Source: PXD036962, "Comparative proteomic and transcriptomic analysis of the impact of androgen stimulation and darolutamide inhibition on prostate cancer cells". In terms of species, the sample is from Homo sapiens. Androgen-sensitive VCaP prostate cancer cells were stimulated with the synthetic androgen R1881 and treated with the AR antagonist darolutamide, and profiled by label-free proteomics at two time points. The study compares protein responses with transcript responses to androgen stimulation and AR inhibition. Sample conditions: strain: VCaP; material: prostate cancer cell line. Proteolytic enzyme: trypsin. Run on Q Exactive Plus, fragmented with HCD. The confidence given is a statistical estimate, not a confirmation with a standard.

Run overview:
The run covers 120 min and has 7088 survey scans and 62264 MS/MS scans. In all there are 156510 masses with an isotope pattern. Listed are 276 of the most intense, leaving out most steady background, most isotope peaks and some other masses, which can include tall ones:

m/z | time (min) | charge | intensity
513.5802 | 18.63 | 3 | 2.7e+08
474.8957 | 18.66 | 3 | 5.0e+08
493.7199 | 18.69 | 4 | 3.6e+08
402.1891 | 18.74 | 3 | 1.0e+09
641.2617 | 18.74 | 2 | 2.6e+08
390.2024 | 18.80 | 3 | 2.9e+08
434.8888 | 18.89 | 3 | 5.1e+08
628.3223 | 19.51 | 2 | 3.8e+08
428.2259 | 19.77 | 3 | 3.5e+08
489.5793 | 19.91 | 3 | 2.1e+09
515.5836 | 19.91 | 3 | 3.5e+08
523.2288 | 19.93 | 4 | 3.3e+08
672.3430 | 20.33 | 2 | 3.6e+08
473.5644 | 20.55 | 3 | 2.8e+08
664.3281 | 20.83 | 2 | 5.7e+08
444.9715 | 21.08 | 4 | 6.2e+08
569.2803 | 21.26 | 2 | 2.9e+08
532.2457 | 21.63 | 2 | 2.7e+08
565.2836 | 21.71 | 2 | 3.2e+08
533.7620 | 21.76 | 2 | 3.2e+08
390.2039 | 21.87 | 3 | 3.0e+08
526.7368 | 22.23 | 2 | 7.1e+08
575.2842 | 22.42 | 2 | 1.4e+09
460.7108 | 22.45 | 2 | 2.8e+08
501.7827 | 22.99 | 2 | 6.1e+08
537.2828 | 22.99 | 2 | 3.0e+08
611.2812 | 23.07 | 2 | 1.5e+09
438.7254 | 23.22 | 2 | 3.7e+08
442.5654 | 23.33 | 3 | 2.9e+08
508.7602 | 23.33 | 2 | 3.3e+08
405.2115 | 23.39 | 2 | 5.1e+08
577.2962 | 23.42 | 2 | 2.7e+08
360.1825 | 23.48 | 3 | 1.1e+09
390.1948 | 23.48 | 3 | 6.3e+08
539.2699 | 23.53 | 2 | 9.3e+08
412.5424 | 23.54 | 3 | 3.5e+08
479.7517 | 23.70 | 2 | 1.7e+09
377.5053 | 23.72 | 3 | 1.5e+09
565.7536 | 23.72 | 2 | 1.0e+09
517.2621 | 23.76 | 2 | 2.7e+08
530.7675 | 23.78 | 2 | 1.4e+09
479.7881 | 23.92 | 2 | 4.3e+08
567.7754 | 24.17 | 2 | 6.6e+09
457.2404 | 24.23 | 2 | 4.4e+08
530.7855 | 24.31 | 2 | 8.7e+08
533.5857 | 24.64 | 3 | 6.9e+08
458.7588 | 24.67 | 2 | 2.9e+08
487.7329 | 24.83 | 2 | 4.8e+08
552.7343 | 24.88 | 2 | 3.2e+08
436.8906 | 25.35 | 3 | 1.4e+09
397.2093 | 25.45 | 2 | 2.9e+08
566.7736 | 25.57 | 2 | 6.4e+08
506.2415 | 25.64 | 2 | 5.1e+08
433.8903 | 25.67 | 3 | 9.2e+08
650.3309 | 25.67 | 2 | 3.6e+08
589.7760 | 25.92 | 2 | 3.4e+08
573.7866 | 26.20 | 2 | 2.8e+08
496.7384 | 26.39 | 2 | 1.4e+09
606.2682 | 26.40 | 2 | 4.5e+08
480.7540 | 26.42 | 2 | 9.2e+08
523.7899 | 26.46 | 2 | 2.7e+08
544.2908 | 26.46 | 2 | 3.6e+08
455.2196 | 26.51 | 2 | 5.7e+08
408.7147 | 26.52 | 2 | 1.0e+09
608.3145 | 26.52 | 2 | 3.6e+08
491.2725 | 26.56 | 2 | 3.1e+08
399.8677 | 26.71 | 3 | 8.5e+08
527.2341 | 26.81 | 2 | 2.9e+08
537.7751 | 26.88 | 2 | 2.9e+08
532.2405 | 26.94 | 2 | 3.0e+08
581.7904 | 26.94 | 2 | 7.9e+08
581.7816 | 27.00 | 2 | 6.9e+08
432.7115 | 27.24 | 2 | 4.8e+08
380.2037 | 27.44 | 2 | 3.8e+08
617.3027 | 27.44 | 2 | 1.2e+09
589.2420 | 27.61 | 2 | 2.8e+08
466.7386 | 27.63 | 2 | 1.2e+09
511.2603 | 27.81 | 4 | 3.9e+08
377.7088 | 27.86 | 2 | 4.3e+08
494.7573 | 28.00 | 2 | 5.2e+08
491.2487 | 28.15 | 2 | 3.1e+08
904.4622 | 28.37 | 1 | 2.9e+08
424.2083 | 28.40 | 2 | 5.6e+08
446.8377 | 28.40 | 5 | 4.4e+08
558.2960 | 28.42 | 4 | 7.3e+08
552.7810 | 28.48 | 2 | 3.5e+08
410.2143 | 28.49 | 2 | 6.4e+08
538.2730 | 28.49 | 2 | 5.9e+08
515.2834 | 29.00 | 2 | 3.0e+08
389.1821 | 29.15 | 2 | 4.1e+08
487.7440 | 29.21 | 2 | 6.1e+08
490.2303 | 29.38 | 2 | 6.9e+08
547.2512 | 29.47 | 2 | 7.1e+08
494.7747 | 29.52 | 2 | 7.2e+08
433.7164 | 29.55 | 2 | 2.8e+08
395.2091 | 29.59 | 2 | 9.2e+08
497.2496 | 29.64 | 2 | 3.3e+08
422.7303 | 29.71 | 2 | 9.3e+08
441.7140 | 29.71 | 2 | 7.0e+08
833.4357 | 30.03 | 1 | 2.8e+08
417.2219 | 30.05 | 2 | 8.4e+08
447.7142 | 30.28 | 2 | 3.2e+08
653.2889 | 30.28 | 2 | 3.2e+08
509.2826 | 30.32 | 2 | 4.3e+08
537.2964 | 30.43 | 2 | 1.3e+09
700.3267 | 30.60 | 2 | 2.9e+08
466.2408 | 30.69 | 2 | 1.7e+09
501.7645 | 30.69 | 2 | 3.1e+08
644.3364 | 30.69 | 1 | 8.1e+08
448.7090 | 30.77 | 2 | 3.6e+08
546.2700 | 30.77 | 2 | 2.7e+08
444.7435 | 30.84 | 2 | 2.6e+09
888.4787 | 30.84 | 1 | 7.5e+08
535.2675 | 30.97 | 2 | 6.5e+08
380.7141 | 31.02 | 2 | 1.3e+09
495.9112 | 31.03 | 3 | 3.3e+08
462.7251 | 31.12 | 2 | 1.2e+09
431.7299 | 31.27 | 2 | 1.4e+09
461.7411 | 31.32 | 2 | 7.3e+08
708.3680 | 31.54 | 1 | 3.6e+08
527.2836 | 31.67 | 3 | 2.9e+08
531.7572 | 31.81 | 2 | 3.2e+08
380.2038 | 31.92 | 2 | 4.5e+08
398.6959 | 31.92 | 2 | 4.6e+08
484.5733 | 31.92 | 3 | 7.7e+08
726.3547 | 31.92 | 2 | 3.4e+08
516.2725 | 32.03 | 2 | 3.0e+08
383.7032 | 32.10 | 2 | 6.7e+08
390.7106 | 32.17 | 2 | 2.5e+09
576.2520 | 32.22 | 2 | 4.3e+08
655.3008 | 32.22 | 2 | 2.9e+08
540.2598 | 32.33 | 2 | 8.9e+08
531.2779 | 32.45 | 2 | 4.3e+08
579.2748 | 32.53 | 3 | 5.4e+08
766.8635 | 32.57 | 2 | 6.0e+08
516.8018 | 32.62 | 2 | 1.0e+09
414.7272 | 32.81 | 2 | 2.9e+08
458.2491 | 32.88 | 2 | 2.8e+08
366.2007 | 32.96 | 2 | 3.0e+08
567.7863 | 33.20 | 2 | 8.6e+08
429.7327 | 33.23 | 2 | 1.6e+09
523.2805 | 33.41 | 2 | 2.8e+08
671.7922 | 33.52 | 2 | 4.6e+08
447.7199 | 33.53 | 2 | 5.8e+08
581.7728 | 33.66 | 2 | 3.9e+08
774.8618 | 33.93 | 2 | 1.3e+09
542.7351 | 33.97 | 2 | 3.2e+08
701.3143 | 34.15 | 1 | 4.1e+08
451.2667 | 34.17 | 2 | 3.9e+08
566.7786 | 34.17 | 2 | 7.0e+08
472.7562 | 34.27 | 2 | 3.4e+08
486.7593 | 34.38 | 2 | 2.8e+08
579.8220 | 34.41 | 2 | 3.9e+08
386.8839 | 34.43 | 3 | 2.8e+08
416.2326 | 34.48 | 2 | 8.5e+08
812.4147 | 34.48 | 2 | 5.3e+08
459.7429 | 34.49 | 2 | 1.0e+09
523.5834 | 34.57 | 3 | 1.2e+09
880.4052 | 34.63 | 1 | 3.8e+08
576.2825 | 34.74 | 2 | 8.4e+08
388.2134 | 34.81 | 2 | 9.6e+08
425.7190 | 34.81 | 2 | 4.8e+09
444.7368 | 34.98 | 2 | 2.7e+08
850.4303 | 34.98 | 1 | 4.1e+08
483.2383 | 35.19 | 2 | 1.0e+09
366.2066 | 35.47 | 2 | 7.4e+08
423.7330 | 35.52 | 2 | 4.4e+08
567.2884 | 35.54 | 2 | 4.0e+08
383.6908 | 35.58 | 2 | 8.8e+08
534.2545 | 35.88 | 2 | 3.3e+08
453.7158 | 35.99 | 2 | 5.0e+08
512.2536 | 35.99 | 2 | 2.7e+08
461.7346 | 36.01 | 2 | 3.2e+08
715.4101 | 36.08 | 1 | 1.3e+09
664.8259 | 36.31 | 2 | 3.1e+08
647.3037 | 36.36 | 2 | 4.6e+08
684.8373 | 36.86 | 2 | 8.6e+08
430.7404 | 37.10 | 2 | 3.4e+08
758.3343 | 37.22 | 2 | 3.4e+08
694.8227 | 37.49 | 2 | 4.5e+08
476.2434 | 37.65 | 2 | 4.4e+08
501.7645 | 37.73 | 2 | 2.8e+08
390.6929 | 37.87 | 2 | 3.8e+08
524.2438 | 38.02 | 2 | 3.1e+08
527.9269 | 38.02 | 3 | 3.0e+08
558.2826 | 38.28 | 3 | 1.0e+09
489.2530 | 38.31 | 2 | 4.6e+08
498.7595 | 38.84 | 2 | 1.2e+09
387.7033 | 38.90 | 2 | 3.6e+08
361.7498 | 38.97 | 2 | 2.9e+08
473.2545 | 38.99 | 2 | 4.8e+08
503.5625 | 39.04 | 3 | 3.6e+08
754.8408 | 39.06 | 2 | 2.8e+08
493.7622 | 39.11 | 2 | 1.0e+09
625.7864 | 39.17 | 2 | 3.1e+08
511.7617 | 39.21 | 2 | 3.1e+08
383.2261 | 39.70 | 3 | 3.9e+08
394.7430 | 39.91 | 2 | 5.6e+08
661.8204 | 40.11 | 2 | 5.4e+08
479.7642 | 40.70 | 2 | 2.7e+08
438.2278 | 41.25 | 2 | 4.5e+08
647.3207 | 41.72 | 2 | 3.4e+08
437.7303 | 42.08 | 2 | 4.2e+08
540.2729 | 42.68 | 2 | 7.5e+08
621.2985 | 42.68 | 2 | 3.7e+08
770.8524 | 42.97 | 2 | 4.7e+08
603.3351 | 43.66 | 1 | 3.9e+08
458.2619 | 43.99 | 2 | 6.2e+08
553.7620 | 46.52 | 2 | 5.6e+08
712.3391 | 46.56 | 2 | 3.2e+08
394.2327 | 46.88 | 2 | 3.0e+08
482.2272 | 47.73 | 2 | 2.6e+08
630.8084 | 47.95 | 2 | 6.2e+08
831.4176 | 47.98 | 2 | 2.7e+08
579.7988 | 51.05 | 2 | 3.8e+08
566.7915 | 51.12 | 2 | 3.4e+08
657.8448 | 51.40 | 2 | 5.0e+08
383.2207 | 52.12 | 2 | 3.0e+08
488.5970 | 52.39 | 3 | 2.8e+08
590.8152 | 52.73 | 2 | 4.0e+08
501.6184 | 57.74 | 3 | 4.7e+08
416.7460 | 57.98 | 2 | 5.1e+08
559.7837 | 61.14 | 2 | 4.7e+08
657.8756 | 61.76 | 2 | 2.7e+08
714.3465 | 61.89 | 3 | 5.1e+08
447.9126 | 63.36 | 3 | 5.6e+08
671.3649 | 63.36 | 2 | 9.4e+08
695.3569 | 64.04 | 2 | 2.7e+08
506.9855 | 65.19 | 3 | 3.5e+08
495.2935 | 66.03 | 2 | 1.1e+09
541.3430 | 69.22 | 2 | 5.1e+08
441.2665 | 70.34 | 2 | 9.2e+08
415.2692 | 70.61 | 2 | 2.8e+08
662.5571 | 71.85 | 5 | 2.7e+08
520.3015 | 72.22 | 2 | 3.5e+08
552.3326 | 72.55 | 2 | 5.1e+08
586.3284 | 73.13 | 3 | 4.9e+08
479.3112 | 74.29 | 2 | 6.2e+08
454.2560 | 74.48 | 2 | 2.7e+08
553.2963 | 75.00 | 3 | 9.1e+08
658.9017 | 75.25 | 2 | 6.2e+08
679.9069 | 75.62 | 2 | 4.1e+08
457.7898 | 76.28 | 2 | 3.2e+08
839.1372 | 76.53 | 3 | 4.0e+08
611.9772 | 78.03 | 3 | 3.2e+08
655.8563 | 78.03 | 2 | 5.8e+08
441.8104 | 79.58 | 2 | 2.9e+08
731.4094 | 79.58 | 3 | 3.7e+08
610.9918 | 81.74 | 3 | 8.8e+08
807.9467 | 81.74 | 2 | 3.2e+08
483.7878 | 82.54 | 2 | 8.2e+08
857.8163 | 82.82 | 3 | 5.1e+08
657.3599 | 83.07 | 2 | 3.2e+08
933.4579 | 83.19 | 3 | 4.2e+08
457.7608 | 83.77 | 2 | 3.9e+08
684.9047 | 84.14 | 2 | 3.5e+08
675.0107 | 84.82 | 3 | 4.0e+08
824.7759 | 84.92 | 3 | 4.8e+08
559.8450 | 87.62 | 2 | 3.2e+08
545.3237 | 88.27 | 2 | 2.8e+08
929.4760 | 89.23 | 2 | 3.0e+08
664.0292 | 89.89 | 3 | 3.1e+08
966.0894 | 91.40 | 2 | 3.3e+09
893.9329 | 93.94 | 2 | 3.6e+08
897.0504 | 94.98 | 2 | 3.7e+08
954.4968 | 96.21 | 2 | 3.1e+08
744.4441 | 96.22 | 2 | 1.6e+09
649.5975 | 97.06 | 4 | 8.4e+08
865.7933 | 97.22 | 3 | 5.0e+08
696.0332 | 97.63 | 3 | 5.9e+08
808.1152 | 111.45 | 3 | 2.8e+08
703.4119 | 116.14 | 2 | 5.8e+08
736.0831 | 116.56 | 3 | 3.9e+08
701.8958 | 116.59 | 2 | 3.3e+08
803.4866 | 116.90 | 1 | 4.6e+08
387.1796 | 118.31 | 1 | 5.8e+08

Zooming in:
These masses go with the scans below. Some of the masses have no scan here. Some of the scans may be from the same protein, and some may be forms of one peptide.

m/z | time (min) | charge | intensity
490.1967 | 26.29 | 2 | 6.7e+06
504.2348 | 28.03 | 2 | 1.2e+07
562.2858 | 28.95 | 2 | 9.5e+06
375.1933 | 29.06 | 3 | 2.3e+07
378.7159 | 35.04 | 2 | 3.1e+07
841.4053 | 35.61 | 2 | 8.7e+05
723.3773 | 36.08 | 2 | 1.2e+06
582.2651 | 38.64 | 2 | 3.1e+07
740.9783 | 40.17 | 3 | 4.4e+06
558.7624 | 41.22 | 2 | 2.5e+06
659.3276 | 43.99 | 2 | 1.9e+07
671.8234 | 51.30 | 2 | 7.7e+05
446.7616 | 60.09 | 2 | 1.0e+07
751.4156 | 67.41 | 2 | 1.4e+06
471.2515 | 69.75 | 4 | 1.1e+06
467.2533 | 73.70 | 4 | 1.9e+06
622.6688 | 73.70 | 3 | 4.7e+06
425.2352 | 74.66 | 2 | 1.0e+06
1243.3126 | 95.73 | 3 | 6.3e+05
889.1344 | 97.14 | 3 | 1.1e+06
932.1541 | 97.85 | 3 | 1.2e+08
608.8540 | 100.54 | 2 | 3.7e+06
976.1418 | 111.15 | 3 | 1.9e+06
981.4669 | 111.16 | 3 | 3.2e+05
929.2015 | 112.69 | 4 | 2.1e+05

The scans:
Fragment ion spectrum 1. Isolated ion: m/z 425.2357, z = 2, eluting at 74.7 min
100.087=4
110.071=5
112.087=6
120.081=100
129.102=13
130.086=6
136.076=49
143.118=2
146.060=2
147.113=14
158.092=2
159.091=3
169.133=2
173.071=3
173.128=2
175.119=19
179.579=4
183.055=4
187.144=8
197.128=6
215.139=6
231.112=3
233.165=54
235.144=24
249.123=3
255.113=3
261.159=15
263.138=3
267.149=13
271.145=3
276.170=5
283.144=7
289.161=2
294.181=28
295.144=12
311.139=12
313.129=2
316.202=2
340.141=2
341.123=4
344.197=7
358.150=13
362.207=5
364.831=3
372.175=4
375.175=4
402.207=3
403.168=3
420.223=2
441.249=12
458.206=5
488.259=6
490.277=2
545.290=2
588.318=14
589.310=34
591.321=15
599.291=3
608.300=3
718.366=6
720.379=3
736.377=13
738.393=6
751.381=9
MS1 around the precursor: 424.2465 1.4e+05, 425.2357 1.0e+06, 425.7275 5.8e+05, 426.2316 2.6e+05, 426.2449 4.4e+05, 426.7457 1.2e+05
Candidate peptides:
1. LFTANQR: 90%
From: Centromere-associated protein E (CENPE, Q02224)
Peak assignments:
175.119,y1
488.259,y4
589.310,y5
736.377,y6
261.159,b2
362.207,b3
158.092,y1-NH3
718.366,y6-H2O
344.197,b3-H2O
233.165,a2
231.112,FT-H2O internal
249.123,FT internal
112.087,imm(R-NH3)
120.081,imm(F)

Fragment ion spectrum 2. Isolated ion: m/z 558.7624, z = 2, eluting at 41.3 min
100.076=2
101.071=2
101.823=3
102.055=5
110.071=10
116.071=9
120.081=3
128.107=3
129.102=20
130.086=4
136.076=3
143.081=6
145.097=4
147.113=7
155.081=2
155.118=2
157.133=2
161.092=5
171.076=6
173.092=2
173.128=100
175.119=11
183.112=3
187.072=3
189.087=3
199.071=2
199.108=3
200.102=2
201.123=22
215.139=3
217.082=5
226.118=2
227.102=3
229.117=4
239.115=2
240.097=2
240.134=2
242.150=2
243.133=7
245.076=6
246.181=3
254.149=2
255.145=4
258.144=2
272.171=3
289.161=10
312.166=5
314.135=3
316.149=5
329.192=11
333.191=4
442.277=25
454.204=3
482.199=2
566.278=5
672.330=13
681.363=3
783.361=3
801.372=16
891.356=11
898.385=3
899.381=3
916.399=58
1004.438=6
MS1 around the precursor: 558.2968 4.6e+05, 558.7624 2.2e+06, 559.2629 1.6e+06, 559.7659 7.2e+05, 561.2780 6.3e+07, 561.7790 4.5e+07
Candidate peptides:
1. SLDEDDLGPR: 99%
From: WASP homolog-associated protein with actin, membranes and microtubules (WHAMM, Q8TF30)
Peak assignments:
175.119,y1
272.171,y2
329.192,y3
442.277,y4
672.330,y6
801.372,y7
916.399,y8
201.123,b2
316.149,b3
255.145,y2-NH3
312.166,y3-NH3
783.361,y7-H2O
898.385,y8-H2O
899.381,y8-NH3
183.112,b2-H2O
173.128,a2
155.081,GP internal
217.082,DE-CO internal
229.117,LD internal
245.076,DE internal
102.055,imm(E)

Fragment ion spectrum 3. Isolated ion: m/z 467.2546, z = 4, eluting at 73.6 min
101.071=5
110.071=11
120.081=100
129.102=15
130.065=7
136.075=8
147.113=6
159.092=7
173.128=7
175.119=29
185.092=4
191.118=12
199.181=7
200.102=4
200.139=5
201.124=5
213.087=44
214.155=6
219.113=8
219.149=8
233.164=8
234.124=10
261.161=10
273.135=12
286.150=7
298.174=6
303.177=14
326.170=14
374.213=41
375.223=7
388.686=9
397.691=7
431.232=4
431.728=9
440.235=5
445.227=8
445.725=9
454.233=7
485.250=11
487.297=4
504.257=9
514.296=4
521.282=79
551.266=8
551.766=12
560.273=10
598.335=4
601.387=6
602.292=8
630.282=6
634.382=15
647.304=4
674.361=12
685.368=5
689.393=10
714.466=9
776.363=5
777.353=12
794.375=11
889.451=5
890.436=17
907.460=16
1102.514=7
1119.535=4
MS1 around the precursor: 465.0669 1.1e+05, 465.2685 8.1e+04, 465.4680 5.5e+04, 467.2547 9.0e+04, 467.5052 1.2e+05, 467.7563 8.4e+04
Candidate peptides:
1. QIMHHFIPDLLFAQR: 99%
From: Paired amphipathic helix protein Sin3a (SIN3A, Q96ST3)
Peak assignments:
175.119,y1
303.177,y2
374.213,y3
521.282,y4
647.304,b5
794.375,b6
397.691,b6^2
907.460,b7
454.233,b7^2
1119.535,b9
560.273,b9^2
286.150,y2-NH3
504.257,y4-NH3
630.282,b5-NH3
776.363,b6-H2O
777.353,b6-NH3
388.686,b6-H2O^2
889.451,b7-H2O
890.436,b7-NH3
445.227,b7-H2O^2
445.725,b7-NH3^2
1102.514,b9-NH3
551.266,b9-H2O^2
101.071,a1
214.155,a2
185.092,PD-CO internal
191.118,FA-CO internal
200.102,AQ internal
213.087,PD internal
219.113,FA internal
233.164,FI-CO internal
261.161,FI internal
326.170,IPD internal
110.071,imm(H)
120.081,imm(F)

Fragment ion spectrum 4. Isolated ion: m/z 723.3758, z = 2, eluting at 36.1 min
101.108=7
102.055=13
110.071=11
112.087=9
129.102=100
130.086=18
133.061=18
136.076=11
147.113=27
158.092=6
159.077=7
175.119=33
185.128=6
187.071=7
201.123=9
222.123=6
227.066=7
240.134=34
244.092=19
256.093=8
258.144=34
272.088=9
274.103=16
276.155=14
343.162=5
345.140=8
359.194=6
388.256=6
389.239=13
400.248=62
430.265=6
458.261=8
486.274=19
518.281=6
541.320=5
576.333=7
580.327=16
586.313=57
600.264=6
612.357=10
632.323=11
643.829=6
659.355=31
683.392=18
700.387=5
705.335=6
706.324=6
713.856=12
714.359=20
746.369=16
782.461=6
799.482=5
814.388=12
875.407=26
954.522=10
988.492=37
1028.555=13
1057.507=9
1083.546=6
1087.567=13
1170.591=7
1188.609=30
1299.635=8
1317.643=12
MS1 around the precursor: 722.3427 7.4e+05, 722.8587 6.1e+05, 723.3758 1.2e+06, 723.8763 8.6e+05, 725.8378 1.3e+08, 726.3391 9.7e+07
Candidate peptides:
1. KETVLENNELEK: 99%
From: E3 ubiquitin-protein ligase listerin (LTN1, O94822)
Peak assignments:
147.113,y1
276.155,y2
389.239,y3
518.281,y4
632.323,y5
746.369,y6
875.407,y7
988.492,y8
1087.567,y9
1188.609,y10
1317.643,y11
258.144,b2
359.194,b3
458.261,b4
700.387,b6
1057.507,b9
1170.591,b10
1299.635,b11
129.102,y1-H2O
130.086,y1-NH3
240.134,b2-H2O
101.108,a1
430.265,a4
102.055,imm(E)

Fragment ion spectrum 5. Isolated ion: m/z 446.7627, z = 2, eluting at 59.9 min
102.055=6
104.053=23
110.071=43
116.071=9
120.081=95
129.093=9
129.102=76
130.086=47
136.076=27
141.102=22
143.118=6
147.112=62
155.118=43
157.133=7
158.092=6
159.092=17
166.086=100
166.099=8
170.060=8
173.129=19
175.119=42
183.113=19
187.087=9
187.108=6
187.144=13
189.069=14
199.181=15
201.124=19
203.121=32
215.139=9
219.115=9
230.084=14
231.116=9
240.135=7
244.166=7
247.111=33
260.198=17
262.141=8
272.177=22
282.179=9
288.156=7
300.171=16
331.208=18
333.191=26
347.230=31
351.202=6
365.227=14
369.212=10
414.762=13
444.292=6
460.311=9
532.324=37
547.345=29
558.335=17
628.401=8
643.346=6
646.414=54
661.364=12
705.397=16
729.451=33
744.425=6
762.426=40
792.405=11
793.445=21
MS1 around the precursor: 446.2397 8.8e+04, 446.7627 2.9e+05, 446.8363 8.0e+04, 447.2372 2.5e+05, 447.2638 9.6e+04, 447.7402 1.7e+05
Candidate peptides:
1. VM[Oxidation]VSISLK: 99%
From: Actin-related protein 2/3 complex subunit 2 (ARPC2, O15144)
Peak assignments:
147.112,y1
260.198,y2
347.230,y3
460.311,y4
547.345,y5
646.414,y6
793.445,y7
247.111,b2
129.102,y1-H2O
130.086,y1-NH3
628.401,y6-H2O
729.451,y7-CH4SO
183.113,b2-CH4SO
282.179,b3-CH4SO
369.212,b4-CH4SO
219.115,a2
414.762,precursor-CH4SO^2
288.156,SIS internal
104.053,imm(M)

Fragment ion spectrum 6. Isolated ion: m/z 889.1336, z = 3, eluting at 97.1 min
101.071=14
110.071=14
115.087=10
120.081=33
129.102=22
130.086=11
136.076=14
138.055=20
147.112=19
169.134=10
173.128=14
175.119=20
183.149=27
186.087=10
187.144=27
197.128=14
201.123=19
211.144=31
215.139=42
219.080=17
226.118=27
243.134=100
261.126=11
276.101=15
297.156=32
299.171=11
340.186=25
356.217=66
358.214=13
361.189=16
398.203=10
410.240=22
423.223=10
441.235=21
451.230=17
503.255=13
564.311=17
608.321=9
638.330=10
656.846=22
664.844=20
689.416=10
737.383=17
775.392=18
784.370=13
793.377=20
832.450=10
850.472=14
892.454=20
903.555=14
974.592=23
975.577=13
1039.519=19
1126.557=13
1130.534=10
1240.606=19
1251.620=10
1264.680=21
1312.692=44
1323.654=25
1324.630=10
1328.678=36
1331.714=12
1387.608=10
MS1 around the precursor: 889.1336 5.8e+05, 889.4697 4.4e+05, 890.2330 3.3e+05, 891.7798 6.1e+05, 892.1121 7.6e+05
Candidate peptides:
1. LELM[Oxidation]PLETPQALPPMLVHGTFWK via the M+1 peak: 50%
2. LELM[Oxidation]PLETPQ[Deamidated]ALPPMLVHGTFWK: 40%
From: tRNA 2'-phosphotransferase 1 (TRPT1, Q86TN4)
Peak assignments (first sequence):
147.112,y1
638.330,y5
775.392,y6
608.321,y10^2
1312.692,y11
656.846,y11^2
243.134,b2
356.217,b3
503.255,b4
129.102,y1-H2O
130.086,y1-NH3
215.139,a2
297.156,PQA internal
340.186,PLE internal
398.203,TPQA internal
410.240,PQAL internal
441.235,PLET internal
101.071,imm(Q)
110.071,imm(H)
120.081,imm(F)

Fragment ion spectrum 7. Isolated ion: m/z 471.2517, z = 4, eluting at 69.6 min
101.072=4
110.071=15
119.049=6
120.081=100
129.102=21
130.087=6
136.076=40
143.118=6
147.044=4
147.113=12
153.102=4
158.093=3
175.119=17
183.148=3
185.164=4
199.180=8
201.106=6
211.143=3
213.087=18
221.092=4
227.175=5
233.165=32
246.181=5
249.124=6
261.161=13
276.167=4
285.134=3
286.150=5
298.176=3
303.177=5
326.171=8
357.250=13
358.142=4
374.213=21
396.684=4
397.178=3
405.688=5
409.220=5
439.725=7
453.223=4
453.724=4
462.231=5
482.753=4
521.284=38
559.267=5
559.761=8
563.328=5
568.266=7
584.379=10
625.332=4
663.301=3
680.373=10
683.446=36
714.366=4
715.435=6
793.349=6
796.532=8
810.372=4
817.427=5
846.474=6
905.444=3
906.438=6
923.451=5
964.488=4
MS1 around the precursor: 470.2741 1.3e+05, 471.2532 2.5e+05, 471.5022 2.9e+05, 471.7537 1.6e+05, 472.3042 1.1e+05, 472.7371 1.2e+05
Compared with scan 3, this peptide measures about 15.99 Da heavier. Recurring here: that scan's y1, y2, y3 and y4. Shifted by that mass, divided by the ion's charge: scan 3's b5 to 663.301, b6 to 810.372, b6^2 to 405.688, b7 to 923.451, b7^2 to 462.231.
Candidate peptides:
1. QIM[Oxidation]HHFIPDLLFAQR: 99%
From: Paired amphipathic helix protein Sin3a (SIN3A, Q96ST3)
Peak assignments:
175.119,y1
303.177,y2
374.213,y3
521.284,y4
663.301,b5
810.372,b6
405.688,b6^2
923.451,b7
462.231,b7^2
568.266,b9^2
158.093,y1-NH3
286.150,y2-NH3
793.349,b6-NH3
396.684,b6-H2O^2
397.178,b6-NH3^2
905.444,b7-H2O
906.438,b7-NH3
453.223,b7-H2O^2
559.267,b9-H2O^2
559.761,b9-NH3^2
101.072,a1
183.148,IP-CO internal
199.180,LL-CO internal
211.143,IP internal
213.087,PD internal
227.175,LL internal
233.165,FI-CO internal
261.161,FI internal
285.134,HF internal
326.171,IPD internal
110.071,imm(H)
120.081,imm(F)
453.724,b7-H2O^2 M+1

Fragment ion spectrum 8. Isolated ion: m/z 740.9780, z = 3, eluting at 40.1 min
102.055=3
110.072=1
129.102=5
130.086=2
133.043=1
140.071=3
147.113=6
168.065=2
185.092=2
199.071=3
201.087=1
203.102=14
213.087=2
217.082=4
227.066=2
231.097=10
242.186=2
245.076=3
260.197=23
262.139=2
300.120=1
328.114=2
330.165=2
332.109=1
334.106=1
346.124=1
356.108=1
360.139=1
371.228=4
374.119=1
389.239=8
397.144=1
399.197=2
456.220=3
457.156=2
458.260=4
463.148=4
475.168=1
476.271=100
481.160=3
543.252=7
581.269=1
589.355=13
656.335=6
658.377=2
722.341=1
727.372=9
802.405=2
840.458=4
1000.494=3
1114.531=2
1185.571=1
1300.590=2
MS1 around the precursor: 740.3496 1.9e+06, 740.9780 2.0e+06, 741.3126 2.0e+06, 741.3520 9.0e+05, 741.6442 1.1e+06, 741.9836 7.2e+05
Candidate peptides:
1. TEEDETSEDANC[Carbamidomethyl]LALSGHDK: 99%
From: Poly(A) polymerase alpha (PAPOLA, P51003)
Peak assignments:
147.113,y1
262.139,y2
399.197,y3
456.220,y4
543.252,y5
656.335,y6
727.372,y7
840.458,y8
1000.494,y9
1114.531,y10
1185.571,y11
1300.590,y12
231.097,b2
360.139,b3
475.168,b4
129.102,y1-H2O
130.086,y1-NH3
213.087,b2-H2O
457.156,b4-H2O
203.102,a2
328.114,DET-H2O internal
332.109,SED internal
346.124,DET internal
356.108,EED-H2O internal
374.119,EED internal
397.144,SGHD internal
102.055,imm(E)
110.072,imm(H)
133.043,imm(C(cam))

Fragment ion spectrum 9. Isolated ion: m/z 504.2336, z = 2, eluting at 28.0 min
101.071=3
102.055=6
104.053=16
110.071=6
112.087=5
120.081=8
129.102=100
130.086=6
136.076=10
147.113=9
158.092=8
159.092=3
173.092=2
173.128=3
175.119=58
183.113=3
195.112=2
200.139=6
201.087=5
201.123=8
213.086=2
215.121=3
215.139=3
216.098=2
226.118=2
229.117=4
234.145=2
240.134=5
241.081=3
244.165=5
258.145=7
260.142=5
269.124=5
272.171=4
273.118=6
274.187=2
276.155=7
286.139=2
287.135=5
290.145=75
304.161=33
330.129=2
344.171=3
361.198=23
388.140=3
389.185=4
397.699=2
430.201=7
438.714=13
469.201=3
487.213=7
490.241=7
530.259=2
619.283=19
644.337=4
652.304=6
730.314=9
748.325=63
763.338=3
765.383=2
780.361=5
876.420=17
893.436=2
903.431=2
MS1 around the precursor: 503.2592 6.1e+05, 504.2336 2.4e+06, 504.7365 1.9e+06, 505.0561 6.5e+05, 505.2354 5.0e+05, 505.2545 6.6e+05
Candidate peptides:
1. MKEEEWR: 99%
From: Paired amphipathic helix protein Sin3a (SIN3A, Q96ST3)
Peak assignments:
175.119,y1
361.198,y2
490.241,y3
619.283,y4
748.325,y5
876.420,y6
438.714,y6^2
260.142,b2
389.185,b3
158.092,y1-NH3
344.171,y2-NH3
730.314,y5-H2O
430.201,y6-NH3^2
102.055,imm(E)
104.053,imm(M)
112.087,imm(R-NH3)
159.092,imm(W)

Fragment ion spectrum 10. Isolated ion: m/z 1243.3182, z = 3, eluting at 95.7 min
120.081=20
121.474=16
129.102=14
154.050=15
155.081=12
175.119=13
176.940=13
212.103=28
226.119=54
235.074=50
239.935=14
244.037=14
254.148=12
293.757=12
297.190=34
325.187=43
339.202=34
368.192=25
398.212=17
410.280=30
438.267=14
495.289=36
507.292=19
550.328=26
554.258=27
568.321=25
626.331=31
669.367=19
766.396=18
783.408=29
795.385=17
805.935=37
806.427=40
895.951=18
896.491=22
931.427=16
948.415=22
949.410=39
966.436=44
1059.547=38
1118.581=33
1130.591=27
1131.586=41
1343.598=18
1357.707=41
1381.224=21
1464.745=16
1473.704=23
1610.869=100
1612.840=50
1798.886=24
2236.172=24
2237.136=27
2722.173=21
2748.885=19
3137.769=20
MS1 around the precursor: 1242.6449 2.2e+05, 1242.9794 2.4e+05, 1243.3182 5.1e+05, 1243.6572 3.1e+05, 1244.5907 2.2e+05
Candidate peptides:
1. SM[Oxidation]LSNFAQAPQLSVPGGLLGMPGVNIAYLNTGIGGHK via the M+2 peak: 65%
2. SM[Oxidation]LSNFAQAPQ[Deamidated]LSVPGGLLGMPGVNIAYLNTGIGGHK via the M+1 peak: 25%
From: Transcriptional repressor p66-beta (GATAD2B, Q8WXI9)
Peak assignments (first sequence):
398.212,y4
568.321,y6
669.367,y7
783.408,y8
896.491,y9
1059.547,y10
1130.591,y11
1357.707,y13
1610.869,y16
805.935,y16^2
2236.172,y23
1118.581,y23^2
235.074,b2
966.436,b9
129.102,y1-H2O
766.396,y8-NH3
948.415,b9-H2O
949.410,b9-NH3
1473.704,b14-NH3
155.081,PG internal
212.103,PGG internal
226.119,PQ internal
254.148,VPG internal
325.187,PGGL internal
339.202,PQL internal
368.192,AQAP internal
438.267,PGGLL internal
495.289,PGGLLG internal
120.081,imm(F)
1131.586,y11 M+1

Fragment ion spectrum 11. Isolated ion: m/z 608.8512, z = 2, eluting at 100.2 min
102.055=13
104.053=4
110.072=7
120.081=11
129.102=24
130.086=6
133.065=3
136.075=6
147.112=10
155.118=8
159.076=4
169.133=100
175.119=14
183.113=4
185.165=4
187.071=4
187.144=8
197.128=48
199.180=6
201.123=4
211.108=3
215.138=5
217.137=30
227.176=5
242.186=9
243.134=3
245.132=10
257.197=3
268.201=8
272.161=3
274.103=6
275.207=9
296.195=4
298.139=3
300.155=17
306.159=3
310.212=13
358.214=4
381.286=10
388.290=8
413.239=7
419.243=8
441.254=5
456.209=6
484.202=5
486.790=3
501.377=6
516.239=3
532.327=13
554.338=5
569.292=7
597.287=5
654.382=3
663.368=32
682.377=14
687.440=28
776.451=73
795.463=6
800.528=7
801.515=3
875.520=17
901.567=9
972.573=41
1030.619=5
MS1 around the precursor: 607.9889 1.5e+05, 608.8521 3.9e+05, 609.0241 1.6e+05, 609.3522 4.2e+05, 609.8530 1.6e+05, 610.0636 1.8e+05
Candidate peptides:
1. LMPVIMIIMR: 99%
From: Glutamine--fructose-6-phosphate aminotransferase [isomerizing] 1 (GFPT1, Q06210)
Peak assignments:
175.119,y1
306.159,y2
419.243,y3
532.327,y4
663.368,y5
776.451,y6
875.520,y7
972.573,y8
486.790,y8^2
245.132,b2
441.254,b4
554.338,b5
217.137,a2
310.212,PVI internal
358.214,IMI internal
104.053,imm(M)

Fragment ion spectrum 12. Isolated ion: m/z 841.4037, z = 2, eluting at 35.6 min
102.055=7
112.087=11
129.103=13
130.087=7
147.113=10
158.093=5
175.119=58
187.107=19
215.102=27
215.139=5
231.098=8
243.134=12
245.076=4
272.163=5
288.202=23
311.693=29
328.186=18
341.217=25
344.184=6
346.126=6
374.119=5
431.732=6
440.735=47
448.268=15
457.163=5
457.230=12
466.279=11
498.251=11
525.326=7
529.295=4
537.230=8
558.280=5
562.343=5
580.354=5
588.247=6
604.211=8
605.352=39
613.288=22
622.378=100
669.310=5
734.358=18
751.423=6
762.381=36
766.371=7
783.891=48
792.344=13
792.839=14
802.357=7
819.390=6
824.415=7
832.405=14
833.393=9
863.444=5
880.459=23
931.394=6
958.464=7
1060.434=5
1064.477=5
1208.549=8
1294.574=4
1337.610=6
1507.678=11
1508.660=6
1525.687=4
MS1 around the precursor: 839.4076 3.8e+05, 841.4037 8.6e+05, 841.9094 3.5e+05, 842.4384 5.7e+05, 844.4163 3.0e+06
Candidate peptides:
1. DVLETEDEEPPPRR: 99%
From: Cip1-interacting zinc finger protein (CIZ1, Q9ULV3)
Peak assignments:
175.119,y1
525.326,y4
622.378,y5
751.423,y6
880.459,y7
440.735,y7^2
498.251,y8^2
613.288,y10^2
734.358,y12^2
783.891,y13^2
215.102,b2
328.186,b3
457.230,b4
558.280,b5
802.357,b7
931.394,b8
1060.434,b9
1507.678,b13
158.093,y1-NH3
605.352,y5-NH3
863.444,y7-NH3
431.732,y7-H2O^2
1208.549,y10-NH3
1337.610,y11-NH3
669.310,b6-H2O
187.107,a2
832.405,precursor-H2O^2
215.139,LE-CO internal
231.098,ET internal
243.134,LE internal
245.076,ED internal
344.184,LET internal
346.126,TED internal
374.119,EDE internal
448.268,PPPR internal
102.055,imm(E)
112.087,imm(R-NH3)

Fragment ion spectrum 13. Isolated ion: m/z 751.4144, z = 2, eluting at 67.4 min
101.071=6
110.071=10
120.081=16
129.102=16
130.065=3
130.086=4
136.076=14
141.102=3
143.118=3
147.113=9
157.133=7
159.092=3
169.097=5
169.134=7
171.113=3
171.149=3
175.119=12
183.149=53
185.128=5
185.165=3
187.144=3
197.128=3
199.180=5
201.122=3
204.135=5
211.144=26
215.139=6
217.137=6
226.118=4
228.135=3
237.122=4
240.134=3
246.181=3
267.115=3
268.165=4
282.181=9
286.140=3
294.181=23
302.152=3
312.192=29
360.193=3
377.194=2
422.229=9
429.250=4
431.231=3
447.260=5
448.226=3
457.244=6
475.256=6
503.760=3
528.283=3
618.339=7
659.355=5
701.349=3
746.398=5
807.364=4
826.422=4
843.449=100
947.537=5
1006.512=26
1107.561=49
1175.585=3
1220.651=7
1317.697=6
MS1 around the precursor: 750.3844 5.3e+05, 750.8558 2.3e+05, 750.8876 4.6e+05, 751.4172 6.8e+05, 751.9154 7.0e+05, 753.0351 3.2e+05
Candidate peptides:
1. LAPITYPQGLAMAR: 99%
From: Ras-related C3 botulinum toxin substrate 3 (RAC3, P60763)
Peak assignments:
175.119,y1
377.194,y3
618.339,y6
746.398,y7
843.449,y8
422.229,y8^2
1006.512,y9
503.760,y9^2
1107.561,y10
1220.651,y11
1317.697,y12
659.355,y12^2
185.128,b2
282.181,b3
826.422,y8-NH3
157.133,a2
141.102,AP-CO internal
143.118,GL-CO internal
169.097,AP internal
171.113,GL internal
183.149,PI-CO internal
187.144,IT-CO internal
197.128,IT-H2O internal
211.144,PI internal
215.139,IT internal
226.118,PQ internal
294.181,PIT-H2O internal
312.192,PIT internal
475.256,PITY internal
101.071,imm(Q)
136.076,imm(Y)

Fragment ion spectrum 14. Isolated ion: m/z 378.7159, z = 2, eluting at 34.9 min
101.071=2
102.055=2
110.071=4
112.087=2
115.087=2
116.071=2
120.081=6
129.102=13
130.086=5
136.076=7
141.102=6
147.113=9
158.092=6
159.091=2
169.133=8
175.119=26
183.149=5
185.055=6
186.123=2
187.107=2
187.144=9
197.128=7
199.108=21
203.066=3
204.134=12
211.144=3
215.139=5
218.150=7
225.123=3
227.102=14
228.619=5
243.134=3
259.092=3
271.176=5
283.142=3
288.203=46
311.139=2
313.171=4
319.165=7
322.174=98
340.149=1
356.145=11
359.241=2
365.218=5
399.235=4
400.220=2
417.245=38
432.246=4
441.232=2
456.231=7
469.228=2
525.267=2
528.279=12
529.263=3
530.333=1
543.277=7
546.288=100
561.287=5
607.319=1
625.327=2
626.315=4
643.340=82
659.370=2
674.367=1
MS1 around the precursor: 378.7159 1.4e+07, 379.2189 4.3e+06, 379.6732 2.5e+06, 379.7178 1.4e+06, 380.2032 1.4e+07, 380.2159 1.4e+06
Candidate peptides:
1. TGHTALR via the M+1 peak: 25%
2. LPVQGDK: 15%
3. another sequence or form: 60%
From: Coenzyme Q-binding protein COQ10 homolog B, mitochondrial (COQ10B, Q9H8M1), if the peptide is right
Peak assignments (first sequence):
175.119,y1
288.203,y2
359.241,y3
158.092,y1-NH3
271.176,y2-NH3
110.071,imm(H)
112.087,imm(R-NH3)

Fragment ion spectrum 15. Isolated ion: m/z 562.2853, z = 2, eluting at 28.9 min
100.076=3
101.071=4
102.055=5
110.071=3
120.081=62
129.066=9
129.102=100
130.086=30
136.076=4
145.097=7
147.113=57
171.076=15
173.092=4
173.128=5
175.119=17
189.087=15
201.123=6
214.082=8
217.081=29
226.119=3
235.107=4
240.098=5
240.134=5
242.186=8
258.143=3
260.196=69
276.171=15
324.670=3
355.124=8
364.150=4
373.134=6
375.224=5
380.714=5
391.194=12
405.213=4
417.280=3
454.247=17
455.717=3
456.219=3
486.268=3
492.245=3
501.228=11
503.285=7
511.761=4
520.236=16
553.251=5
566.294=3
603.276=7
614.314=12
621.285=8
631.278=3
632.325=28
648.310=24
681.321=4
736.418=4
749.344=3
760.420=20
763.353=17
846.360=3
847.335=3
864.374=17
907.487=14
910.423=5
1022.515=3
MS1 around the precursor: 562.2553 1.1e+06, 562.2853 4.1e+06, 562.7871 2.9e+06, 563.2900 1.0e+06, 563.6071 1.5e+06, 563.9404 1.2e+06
Candidate peptides:
1. TDFKEQDIK: 99%
From: E3 ubiquitin-protein ligase listerin (LTN1, O94822)
Peak assignments:
147.113,y1
260.196,y2
375.224,y3
503.285,y4
632.325,y5
760.420,y6
380.714,y6^2
907.487,y7
454.247,y7^2
1022.515,y8
511.761,y8^2
217.081,b2
364.150,b3
492.245,b4
621.285,b5
749.344,b6
864.374,b7
129.102,y1-H2O
130.086,y1-NH3
242.186,y2-H2O
614.314,y5-H2O
603.276,b5-H2O
846.360,b7-H2O
189.087,a2
240.134,KE-H2O internal
258.143,KE internal
276.171,FK internal
355.124,EQD-H2O internal
373.134,EQD internal
405.213,FKE internal
501.228,KEQD internal
520.236,DFKE internal
101.071,imm(Q)
102.055,imm(E)
120.081,imm(F)

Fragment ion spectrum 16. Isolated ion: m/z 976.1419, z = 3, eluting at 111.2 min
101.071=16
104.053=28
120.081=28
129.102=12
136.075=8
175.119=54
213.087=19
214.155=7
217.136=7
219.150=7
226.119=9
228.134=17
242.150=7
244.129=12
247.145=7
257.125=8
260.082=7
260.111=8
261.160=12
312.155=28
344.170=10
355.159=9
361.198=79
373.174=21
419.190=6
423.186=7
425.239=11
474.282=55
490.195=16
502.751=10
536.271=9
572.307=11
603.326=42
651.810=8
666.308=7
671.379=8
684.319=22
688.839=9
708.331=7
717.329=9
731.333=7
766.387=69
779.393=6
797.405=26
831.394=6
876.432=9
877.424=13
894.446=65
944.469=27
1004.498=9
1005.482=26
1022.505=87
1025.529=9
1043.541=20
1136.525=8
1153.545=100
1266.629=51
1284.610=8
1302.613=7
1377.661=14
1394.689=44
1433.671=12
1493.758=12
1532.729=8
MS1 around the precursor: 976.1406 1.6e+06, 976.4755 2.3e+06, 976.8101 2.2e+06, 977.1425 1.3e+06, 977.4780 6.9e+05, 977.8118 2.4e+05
Candidate peptides:
1. DKEPDVLFVGDSMVQLMQQYEIWR: 99%
From: Platelet-activating factor acetylhydrolase IB subunit alpha2 (PAFAH1B2, P68402)
Peak assignments:
175.119,y1
361.198,y2
474.282,y3
603.326,y4
766.387,y5
894.446,y6
1022.505,y7
1153.545,y8
1266.629,y9
1394.689,y10
1493.758,y11
244.129,b2
373.174,b3
684.319,b6
797.405,b7
944.469,b8
1043.541,b9
1302.613,b12
651.810,b12^2
1433.671,b13
717.329,b13^2
1532.729,b14
344.170,y2-NH3
876.432,y6-H2O
877.424,y6-NH3
1004.498,y7-H2O
1005.482,y7-NH3
502.751,y7-H2O^2
1136.525,y8-NH3
1377.661,y10-NH3
688.839,y10-H2O^2
226.119,b2-H2O
355.159,b3-H2O
666.308,b6-H2O
779.393,b7-H2O
1025.529,b9-H2O
1284.610,b12-H2O
708.331,b13-H2O^2
213.087,PD internal
214.155,QL-CO internal
219.150,FV-CO internal
228.134,VQ internal
242.150,QL internal
247.145,FV internal
257.125,QQ internal
261.160,LF internal
312.155,PDV internal
419.190,FVGD internal
425.239,PDVL internal
572.307,PDVLF internal
671.379,PDVLFV internal
101.071,imm(Q)
104.053,imm(M)
120.081,imm(F)
136.075,imm(Y)

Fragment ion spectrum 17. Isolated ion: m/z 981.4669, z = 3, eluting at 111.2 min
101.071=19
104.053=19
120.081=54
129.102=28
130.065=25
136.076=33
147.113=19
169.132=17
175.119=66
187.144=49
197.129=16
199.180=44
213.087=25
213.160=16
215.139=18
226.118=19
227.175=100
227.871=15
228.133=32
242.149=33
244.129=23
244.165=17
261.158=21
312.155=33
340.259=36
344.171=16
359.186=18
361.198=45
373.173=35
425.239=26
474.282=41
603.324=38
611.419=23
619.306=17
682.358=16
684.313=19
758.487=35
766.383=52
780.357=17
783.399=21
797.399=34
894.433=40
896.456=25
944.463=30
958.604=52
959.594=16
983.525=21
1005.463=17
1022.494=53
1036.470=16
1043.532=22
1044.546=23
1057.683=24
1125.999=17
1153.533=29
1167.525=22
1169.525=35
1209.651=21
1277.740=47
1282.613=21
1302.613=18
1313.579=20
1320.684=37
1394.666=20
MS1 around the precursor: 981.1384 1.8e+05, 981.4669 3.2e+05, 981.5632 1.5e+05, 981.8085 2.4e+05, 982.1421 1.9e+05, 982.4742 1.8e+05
Relative to scan 16, this peptide measures about 15.98 Da heavier. Shared peaks include that scan's b12, y1, y2, y3, y4, y5, y6 and y7. Moved by the same mass: that scan's y8 to 1169.525, y9 to 1282.613.
Candidate peptides:
1. DKEPDVLFVGDSMVQLM[Oxidation]QQYEIWR: 55%
2. DKEPDVLFVGDSM[Oxidation]VQLMQQYEIWR: 35%
From: Platelet-activating factor acetylhydrolase IB subunit alpha2 (PAFAH1B2, P68402)
Peak assignments (first sequence):
175.119,y1
361.198,y2
474.282,y3
603.324,y4
766.383,y5
894.433,y6
1022.494,y7
1169.525,y8
1282.613,y9
244.129,b2
373.173,b3
684.313,b6
797.399,b7
944.463,b8
1043.532,b9
1302.613,b12
344.171,y2-NH3
1005.463,y7-NH3
226.118,b2-H2O
780.357,b7-NH3
312.155,PDV internal
425.239,PDVL internal
101.071,imm(Q)
104.053,imm(M)
120.081,imm(F)
136.076,imm(Y)

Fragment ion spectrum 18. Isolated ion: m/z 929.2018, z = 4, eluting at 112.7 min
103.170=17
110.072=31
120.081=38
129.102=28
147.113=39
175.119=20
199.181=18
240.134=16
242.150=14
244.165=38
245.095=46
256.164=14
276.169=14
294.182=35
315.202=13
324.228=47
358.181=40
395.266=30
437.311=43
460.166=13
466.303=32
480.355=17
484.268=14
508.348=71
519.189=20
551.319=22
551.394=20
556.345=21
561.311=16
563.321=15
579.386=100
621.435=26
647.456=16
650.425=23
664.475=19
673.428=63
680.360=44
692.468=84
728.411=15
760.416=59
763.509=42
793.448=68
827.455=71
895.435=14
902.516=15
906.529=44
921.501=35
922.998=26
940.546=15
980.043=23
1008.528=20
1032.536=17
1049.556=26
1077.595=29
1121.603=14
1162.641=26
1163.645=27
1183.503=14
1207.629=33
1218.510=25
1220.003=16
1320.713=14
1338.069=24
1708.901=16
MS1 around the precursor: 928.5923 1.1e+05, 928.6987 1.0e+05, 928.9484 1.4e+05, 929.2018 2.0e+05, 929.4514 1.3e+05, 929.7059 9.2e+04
Candidate peptides:
1. DSQEFPLHC[Carbamidomethyl]GESQFFHTTSEALGSLLLESGIFK via the M+2 peak: 90%
From: Beta/gamma crystallin domain-containing protein 1 (CRYBG1, Q9Y4K1)
Peak assignments:
147.113,y1
294.182,y2
551.319,y5
680.360,y6
793.448,y7
906.529,y8
460.166,b4
1218.510,b21^2
129.102,y1-H2O
276.169,y2-H2O
1338.069,b24-H2O^2
242.150,ALG internal
110.072,imm(H)
120.081,imm(F)

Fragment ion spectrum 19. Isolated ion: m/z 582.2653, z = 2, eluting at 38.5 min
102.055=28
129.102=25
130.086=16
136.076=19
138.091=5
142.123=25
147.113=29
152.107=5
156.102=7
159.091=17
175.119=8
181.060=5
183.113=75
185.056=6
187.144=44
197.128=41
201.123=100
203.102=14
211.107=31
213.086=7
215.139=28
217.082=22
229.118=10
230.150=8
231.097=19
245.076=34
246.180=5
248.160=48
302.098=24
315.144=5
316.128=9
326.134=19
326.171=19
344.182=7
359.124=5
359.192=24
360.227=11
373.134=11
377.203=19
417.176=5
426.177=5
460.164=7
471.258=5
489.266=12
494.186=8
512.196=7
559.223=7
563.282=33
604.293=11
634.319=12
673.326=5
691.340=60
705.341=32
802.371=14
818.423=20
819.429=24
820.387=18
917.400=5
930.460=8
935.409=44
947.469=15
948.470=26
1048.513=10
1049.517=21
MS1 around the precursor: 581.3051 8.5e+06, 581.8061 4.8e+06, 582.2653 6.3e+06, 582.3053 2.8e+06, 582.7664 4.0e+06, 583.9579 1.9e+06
Candidate peptides:
1. EVDEGAWETK: 99%
From: Protein LYRIC (MTDH, Q86UE4)
Peak assignments:
147.113,y1
248.160,y2
377.203,y3
563.282,y4
634.319,y5
691.340,y6
820.387,y7
935.409,y8
229.118,b2
129.102,y1-H2O
130.086,y1-NH3
230.150,y2-H2O
359.192,y3-H2O
673.326,y6-H2O
802.371,y7-H2O
917.400,y8-H2O
211.107,b2-H2O
326.134,b3-H2O
512.196,b5-H2O
102.055,a1
201.123,a2
203.102,ET-CO internal
213.086,ET-H2O internal
217.082,DE-CO internal
231.097,ET internal
245.076,DE internal
302.098,DEG internal
315.144,GAW internal
316.128,WE internal
373.134,DEGA internal
417.176,WET internal
159.091,imm(W)

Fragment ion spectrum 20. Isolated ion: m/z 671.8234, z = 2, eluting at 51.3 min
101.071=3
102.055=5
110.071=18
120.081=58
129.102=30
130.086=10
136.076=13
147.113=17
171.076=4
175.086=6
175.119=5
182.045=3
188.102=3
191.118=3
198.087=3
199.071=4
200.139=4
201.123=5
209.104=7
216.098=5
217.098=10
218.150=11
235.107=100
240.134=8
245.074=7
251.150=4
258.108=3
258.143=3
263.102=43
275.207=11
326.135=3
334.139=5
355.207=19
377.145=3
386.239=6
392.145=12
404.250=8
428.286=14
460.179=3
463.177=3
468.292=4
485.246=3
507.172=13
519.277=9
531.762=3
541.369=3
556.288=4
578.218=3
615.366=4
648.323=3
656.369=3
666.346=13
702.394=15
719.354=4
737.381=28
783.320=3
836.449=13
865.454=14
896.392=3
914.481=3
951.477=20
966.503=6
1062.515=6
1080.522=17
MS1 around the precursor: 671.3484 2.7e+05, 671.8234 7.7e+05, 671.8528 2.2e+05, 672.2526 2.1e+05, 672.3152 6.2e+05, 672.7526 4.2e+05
Candidate peptides:
1. FDNTYSFIHAK: 99%
From: SEC14-like protein 2 (SEC14L2, O76054)
Peak assignments:
147.113,y1
218.150,y2
355.207,y3
468.292,y4
615.366,y5
702.394,y6
865.454,y7
966.503,y8
263.102,b2
377.145,b3
129.102,y1-H2O
130.086,y1-NH3
200.139,y2-H2O
201.123,y2-NH3
460.179,b4-H2O
235.107,a2
188.102,NT-CO internal
198.087,NT-H2O internal
209.104,HA internal
216.098,NT internal
251.150,IH internal
485.246,SFIH internal
110.071,imm(H)
120.081,imm(F)
136.076,imm(Y)

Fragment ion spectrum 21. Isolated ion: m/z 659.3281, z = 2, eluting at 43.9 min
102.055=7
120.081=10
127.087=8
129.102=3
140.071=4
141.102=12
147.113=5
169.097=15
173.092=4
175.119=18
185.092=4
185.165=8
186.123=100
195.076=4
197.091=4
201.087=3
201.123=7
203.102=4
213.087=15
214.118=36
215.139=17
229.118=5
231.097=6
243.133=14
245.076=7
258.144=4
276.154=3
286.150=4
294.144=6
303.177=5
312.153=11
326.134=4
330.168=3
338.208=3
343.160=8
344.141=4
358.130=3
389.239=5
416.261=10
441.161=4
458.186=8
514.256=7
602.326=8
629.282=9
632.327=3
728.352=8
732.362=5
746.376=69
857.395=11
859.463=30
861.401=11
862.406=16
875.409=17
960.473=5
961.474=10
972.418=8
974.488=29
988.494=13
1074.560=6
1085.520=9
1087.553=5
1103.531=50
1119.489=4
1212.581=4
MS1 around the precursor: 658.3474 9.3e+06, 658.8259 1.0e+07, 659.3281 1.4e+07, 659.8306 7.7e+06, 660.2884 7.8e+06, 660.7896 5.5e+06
Against scan 4, the neutral mass is about 128.10 Da lighter. Shared peaks include that scan's y1, y2, y3, y5, y6, y7, y8 and y9. Moved by the same mass: scan 4's b3 to 231.097 (b2 here), b4 to 330.168 (b3 here).
Candidate peptides:
1. ETVLENNELEK: 99%
From: E3 ubiquitin-protein ligase listerin (LTN1, O94822)
Peak assignments:
147.113,y1
276.154,y2
389.239,y3
632.327,y5
746.376,y6
875.409,y7
988.494,y8
1087.553,y9
231.097,b2
330.168,b3
129.102,y1-H2O
258.144,y2-H2O
728.352,y6-H2O
857.395,y7-H2O
213.087,b2-H2O
312.153,b3-H2O
102.055,a1
203.102,a2
Likely also present: NVEDLSGGELQR (2+), giving y1 175.119, b2 214.118, y2 303.177, b3 343.160, y3 416.261, b4 458.186, y5 602.326, y8 859.463, y9 974.488, y10 1103.531

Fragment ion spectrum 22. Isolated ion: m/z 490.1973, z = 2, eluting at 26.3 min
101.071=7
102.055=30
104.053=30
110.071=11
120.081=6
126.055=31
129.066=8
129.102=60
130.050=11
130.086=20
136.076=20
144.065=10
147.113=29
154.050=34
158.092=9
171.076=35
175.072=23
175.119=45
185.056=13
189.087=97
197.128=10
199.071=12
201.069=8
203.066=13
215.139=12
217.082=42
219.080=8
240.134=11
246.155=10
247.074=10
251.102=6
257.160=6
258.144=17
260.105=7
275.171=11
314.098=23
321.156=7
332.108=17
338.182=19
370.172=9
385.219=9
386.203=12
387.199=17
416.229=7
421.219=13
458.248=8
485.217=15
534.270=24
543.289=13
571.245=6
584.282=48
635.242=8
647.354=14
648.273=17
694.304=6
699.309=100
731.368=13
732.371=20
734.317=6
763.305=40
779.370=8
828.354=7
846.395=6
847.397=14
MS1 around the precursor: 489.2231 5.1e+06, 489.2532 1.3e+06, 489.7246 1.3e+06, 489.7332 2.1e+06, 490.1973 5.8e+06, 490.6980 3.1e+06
Candidate peptides:
1. SEDYM[Oxidation]YR: 99%
From: Paired amphipathic helix protein Sin3a (SIN3A, Q96ST3) (or a close relative)
Peak assignments:
175.119,y1
338.182,y2
485.217,y3
763.305,y5
217.082,b2
332.108,b3
158.092,y1-NH3
321.156,y2-NH3
421.219,y3-CH4SO
584.282,y4-CH4SO
699.309,y5-CH4SO
828.354,y6-CH4SO
199.071,b2-H2O
314.098,b3-H2O
189.087,a2
102.055,imm(E)
104.053,imm(M)
136.076,imm(Y)

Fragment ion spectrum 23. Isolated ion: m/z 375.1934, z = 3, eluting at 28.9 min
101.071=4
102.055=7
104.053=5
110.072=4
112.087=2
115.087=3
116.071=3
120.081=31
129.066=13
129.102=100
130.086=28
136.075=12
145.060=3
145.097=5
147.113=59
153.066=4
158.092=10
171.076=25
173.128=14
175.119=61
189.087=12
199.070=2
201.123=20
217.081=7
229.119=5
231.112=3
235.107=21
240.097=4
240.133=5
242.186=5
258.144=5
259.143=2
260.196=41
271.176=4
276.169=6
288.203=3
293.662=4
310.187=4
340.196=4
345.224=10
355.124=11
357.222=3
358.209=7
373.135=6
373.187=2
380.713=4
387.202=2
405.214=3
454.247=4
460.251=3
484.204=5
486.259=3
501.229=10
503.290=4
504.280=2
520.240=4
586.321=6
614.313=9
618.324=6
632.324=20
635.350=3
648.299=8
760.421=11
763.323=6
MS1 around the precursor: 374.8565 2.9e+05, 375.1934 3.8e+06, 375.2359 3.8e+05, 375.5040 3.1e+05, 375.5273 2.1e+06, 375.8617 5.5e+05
The same neutral mass as scan 15, at another charge and at about the same time. Shared peaks include that scan's b2, y1, y2, y5, y6, y6^2 and y7^2.
Candidate peptides:
1. TDFKEQDIK: 99%
From: E3 ubiquitin-protein ligase listerin (LTN1, O94822)
Peak assignments:
147.113,y1
260.196,y2
632.324,y5
760.421,y6
380.713,y6^2
454.247,y7^2
217.081,b2
129.102,y1-H2O
130.086,y1-NH3
242.186,y2-H2O
486.259,y4-NH3
614.313,y5-H2O
199.070,b2-H2O
189.087,a2
355.124,EQD-H2O internal
373.135,EQD internal
387.202,FKE-H2O internal
405.214,FKE internal
501.229,KEQD internal
520.240,DFKE internal
101.071,imm(Q)
102.055,imm(E)
120.081,imm(F)

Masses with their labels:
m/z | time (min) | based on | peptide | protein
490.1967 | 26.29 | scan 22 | SEDYM[Oxidation]YR | SIN3A (or a close relative)
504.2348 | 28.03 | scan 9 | MKEEEWR | SIN3A
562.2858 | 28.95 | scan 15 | TDFKEQDIK | LTN1
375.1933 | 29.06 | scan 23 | TDFKEQDIK | LTN1
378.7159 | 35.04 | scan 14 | TGHTALR via the M+1 peak (only a guess) | COQ10B, if the peptide is right
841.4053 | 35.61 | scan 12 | DVLETEDEEPPPRR | CIZ1
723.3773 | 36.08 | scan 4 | KETVLENNELEK | LTN1
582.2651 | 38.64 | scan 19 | EVDEGAWETK | MTDH
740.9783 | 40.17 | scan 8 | TEEDETSEDANC[Carbamidomethyl]LALSGHDK | PAPOLA
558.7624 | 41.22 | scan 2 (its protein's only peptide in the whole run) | SLDEDDLGPR | WHAMM (rests on one peptide)
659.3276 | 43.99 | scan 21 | ETVLENNELEK | LTN1
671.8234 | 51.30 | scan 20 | FDNTYSFIHAK | SEC14L2
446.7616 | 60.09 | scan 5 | VM[Oxidation]VSISLK | ARPC2
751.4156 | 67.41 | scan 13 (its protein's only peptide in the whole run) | LAPITYPQGLAMAR | RAC3 (rests on one peptide)
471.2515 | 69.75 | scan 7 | QIM[Oxidation]HHFIPDLLFAQR | SIN3A
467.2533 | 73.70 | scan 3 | QIMHHFIPDLLFAQR | SIN3A
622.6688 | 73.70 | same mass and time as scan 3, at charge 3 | QIMHHFIPDLLFAQR | SIN3A
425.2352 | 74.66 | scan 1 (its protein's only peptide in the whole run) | LFTANQR | CENPE (rests on one peptide)
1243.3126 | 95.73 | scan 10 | SM[Oxidation]LSNFAQAPQLSVPGGLLGMPGVNIAYLNTGIGGHK via the M+2 peak (uncertain) | GATAD2B
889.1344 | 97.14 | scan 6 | LELM[Oxidation]PLETPQALPPMLVHGTFWK via the M+1 peak (uncertain) | TRPT1
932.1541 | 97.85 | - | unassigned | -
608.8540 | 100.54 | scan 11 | LMPVIMIIMR | GFPT1
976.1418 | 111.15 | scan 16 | DKEPDVLFVGDSMVQLMQQYEIWR | PAFAH1B2
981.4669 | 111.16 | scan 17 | DKEPDVLFVGDSMVQLM[Oxidation]QQYEIWR (site uncertain) | PAFAH1B2
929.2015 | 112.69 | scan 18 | DSQEFPLHC[Carbamidomethyl]GESQFFHTTSEALGSLLLESGIFK via the M+2 peak | CRYBG1

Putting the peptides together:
- Scans 3, 7, 9 and 22: 3 peptides of Paired amphipathic helix protein Sin3a (SIN3A, Q96ST3). These scans cover residues 701-707, 814-828 and 1182-1188 of its 1273 residues. 1 of the peptides could also come from a close relative.
- Scans 4, 15, 21 and 23: 3 peptides of E3 ubiquitin-protein ligase listerin (LTN1, O94822). These scans cover residues 984-992 and 1014-1025 of its 1766 residues.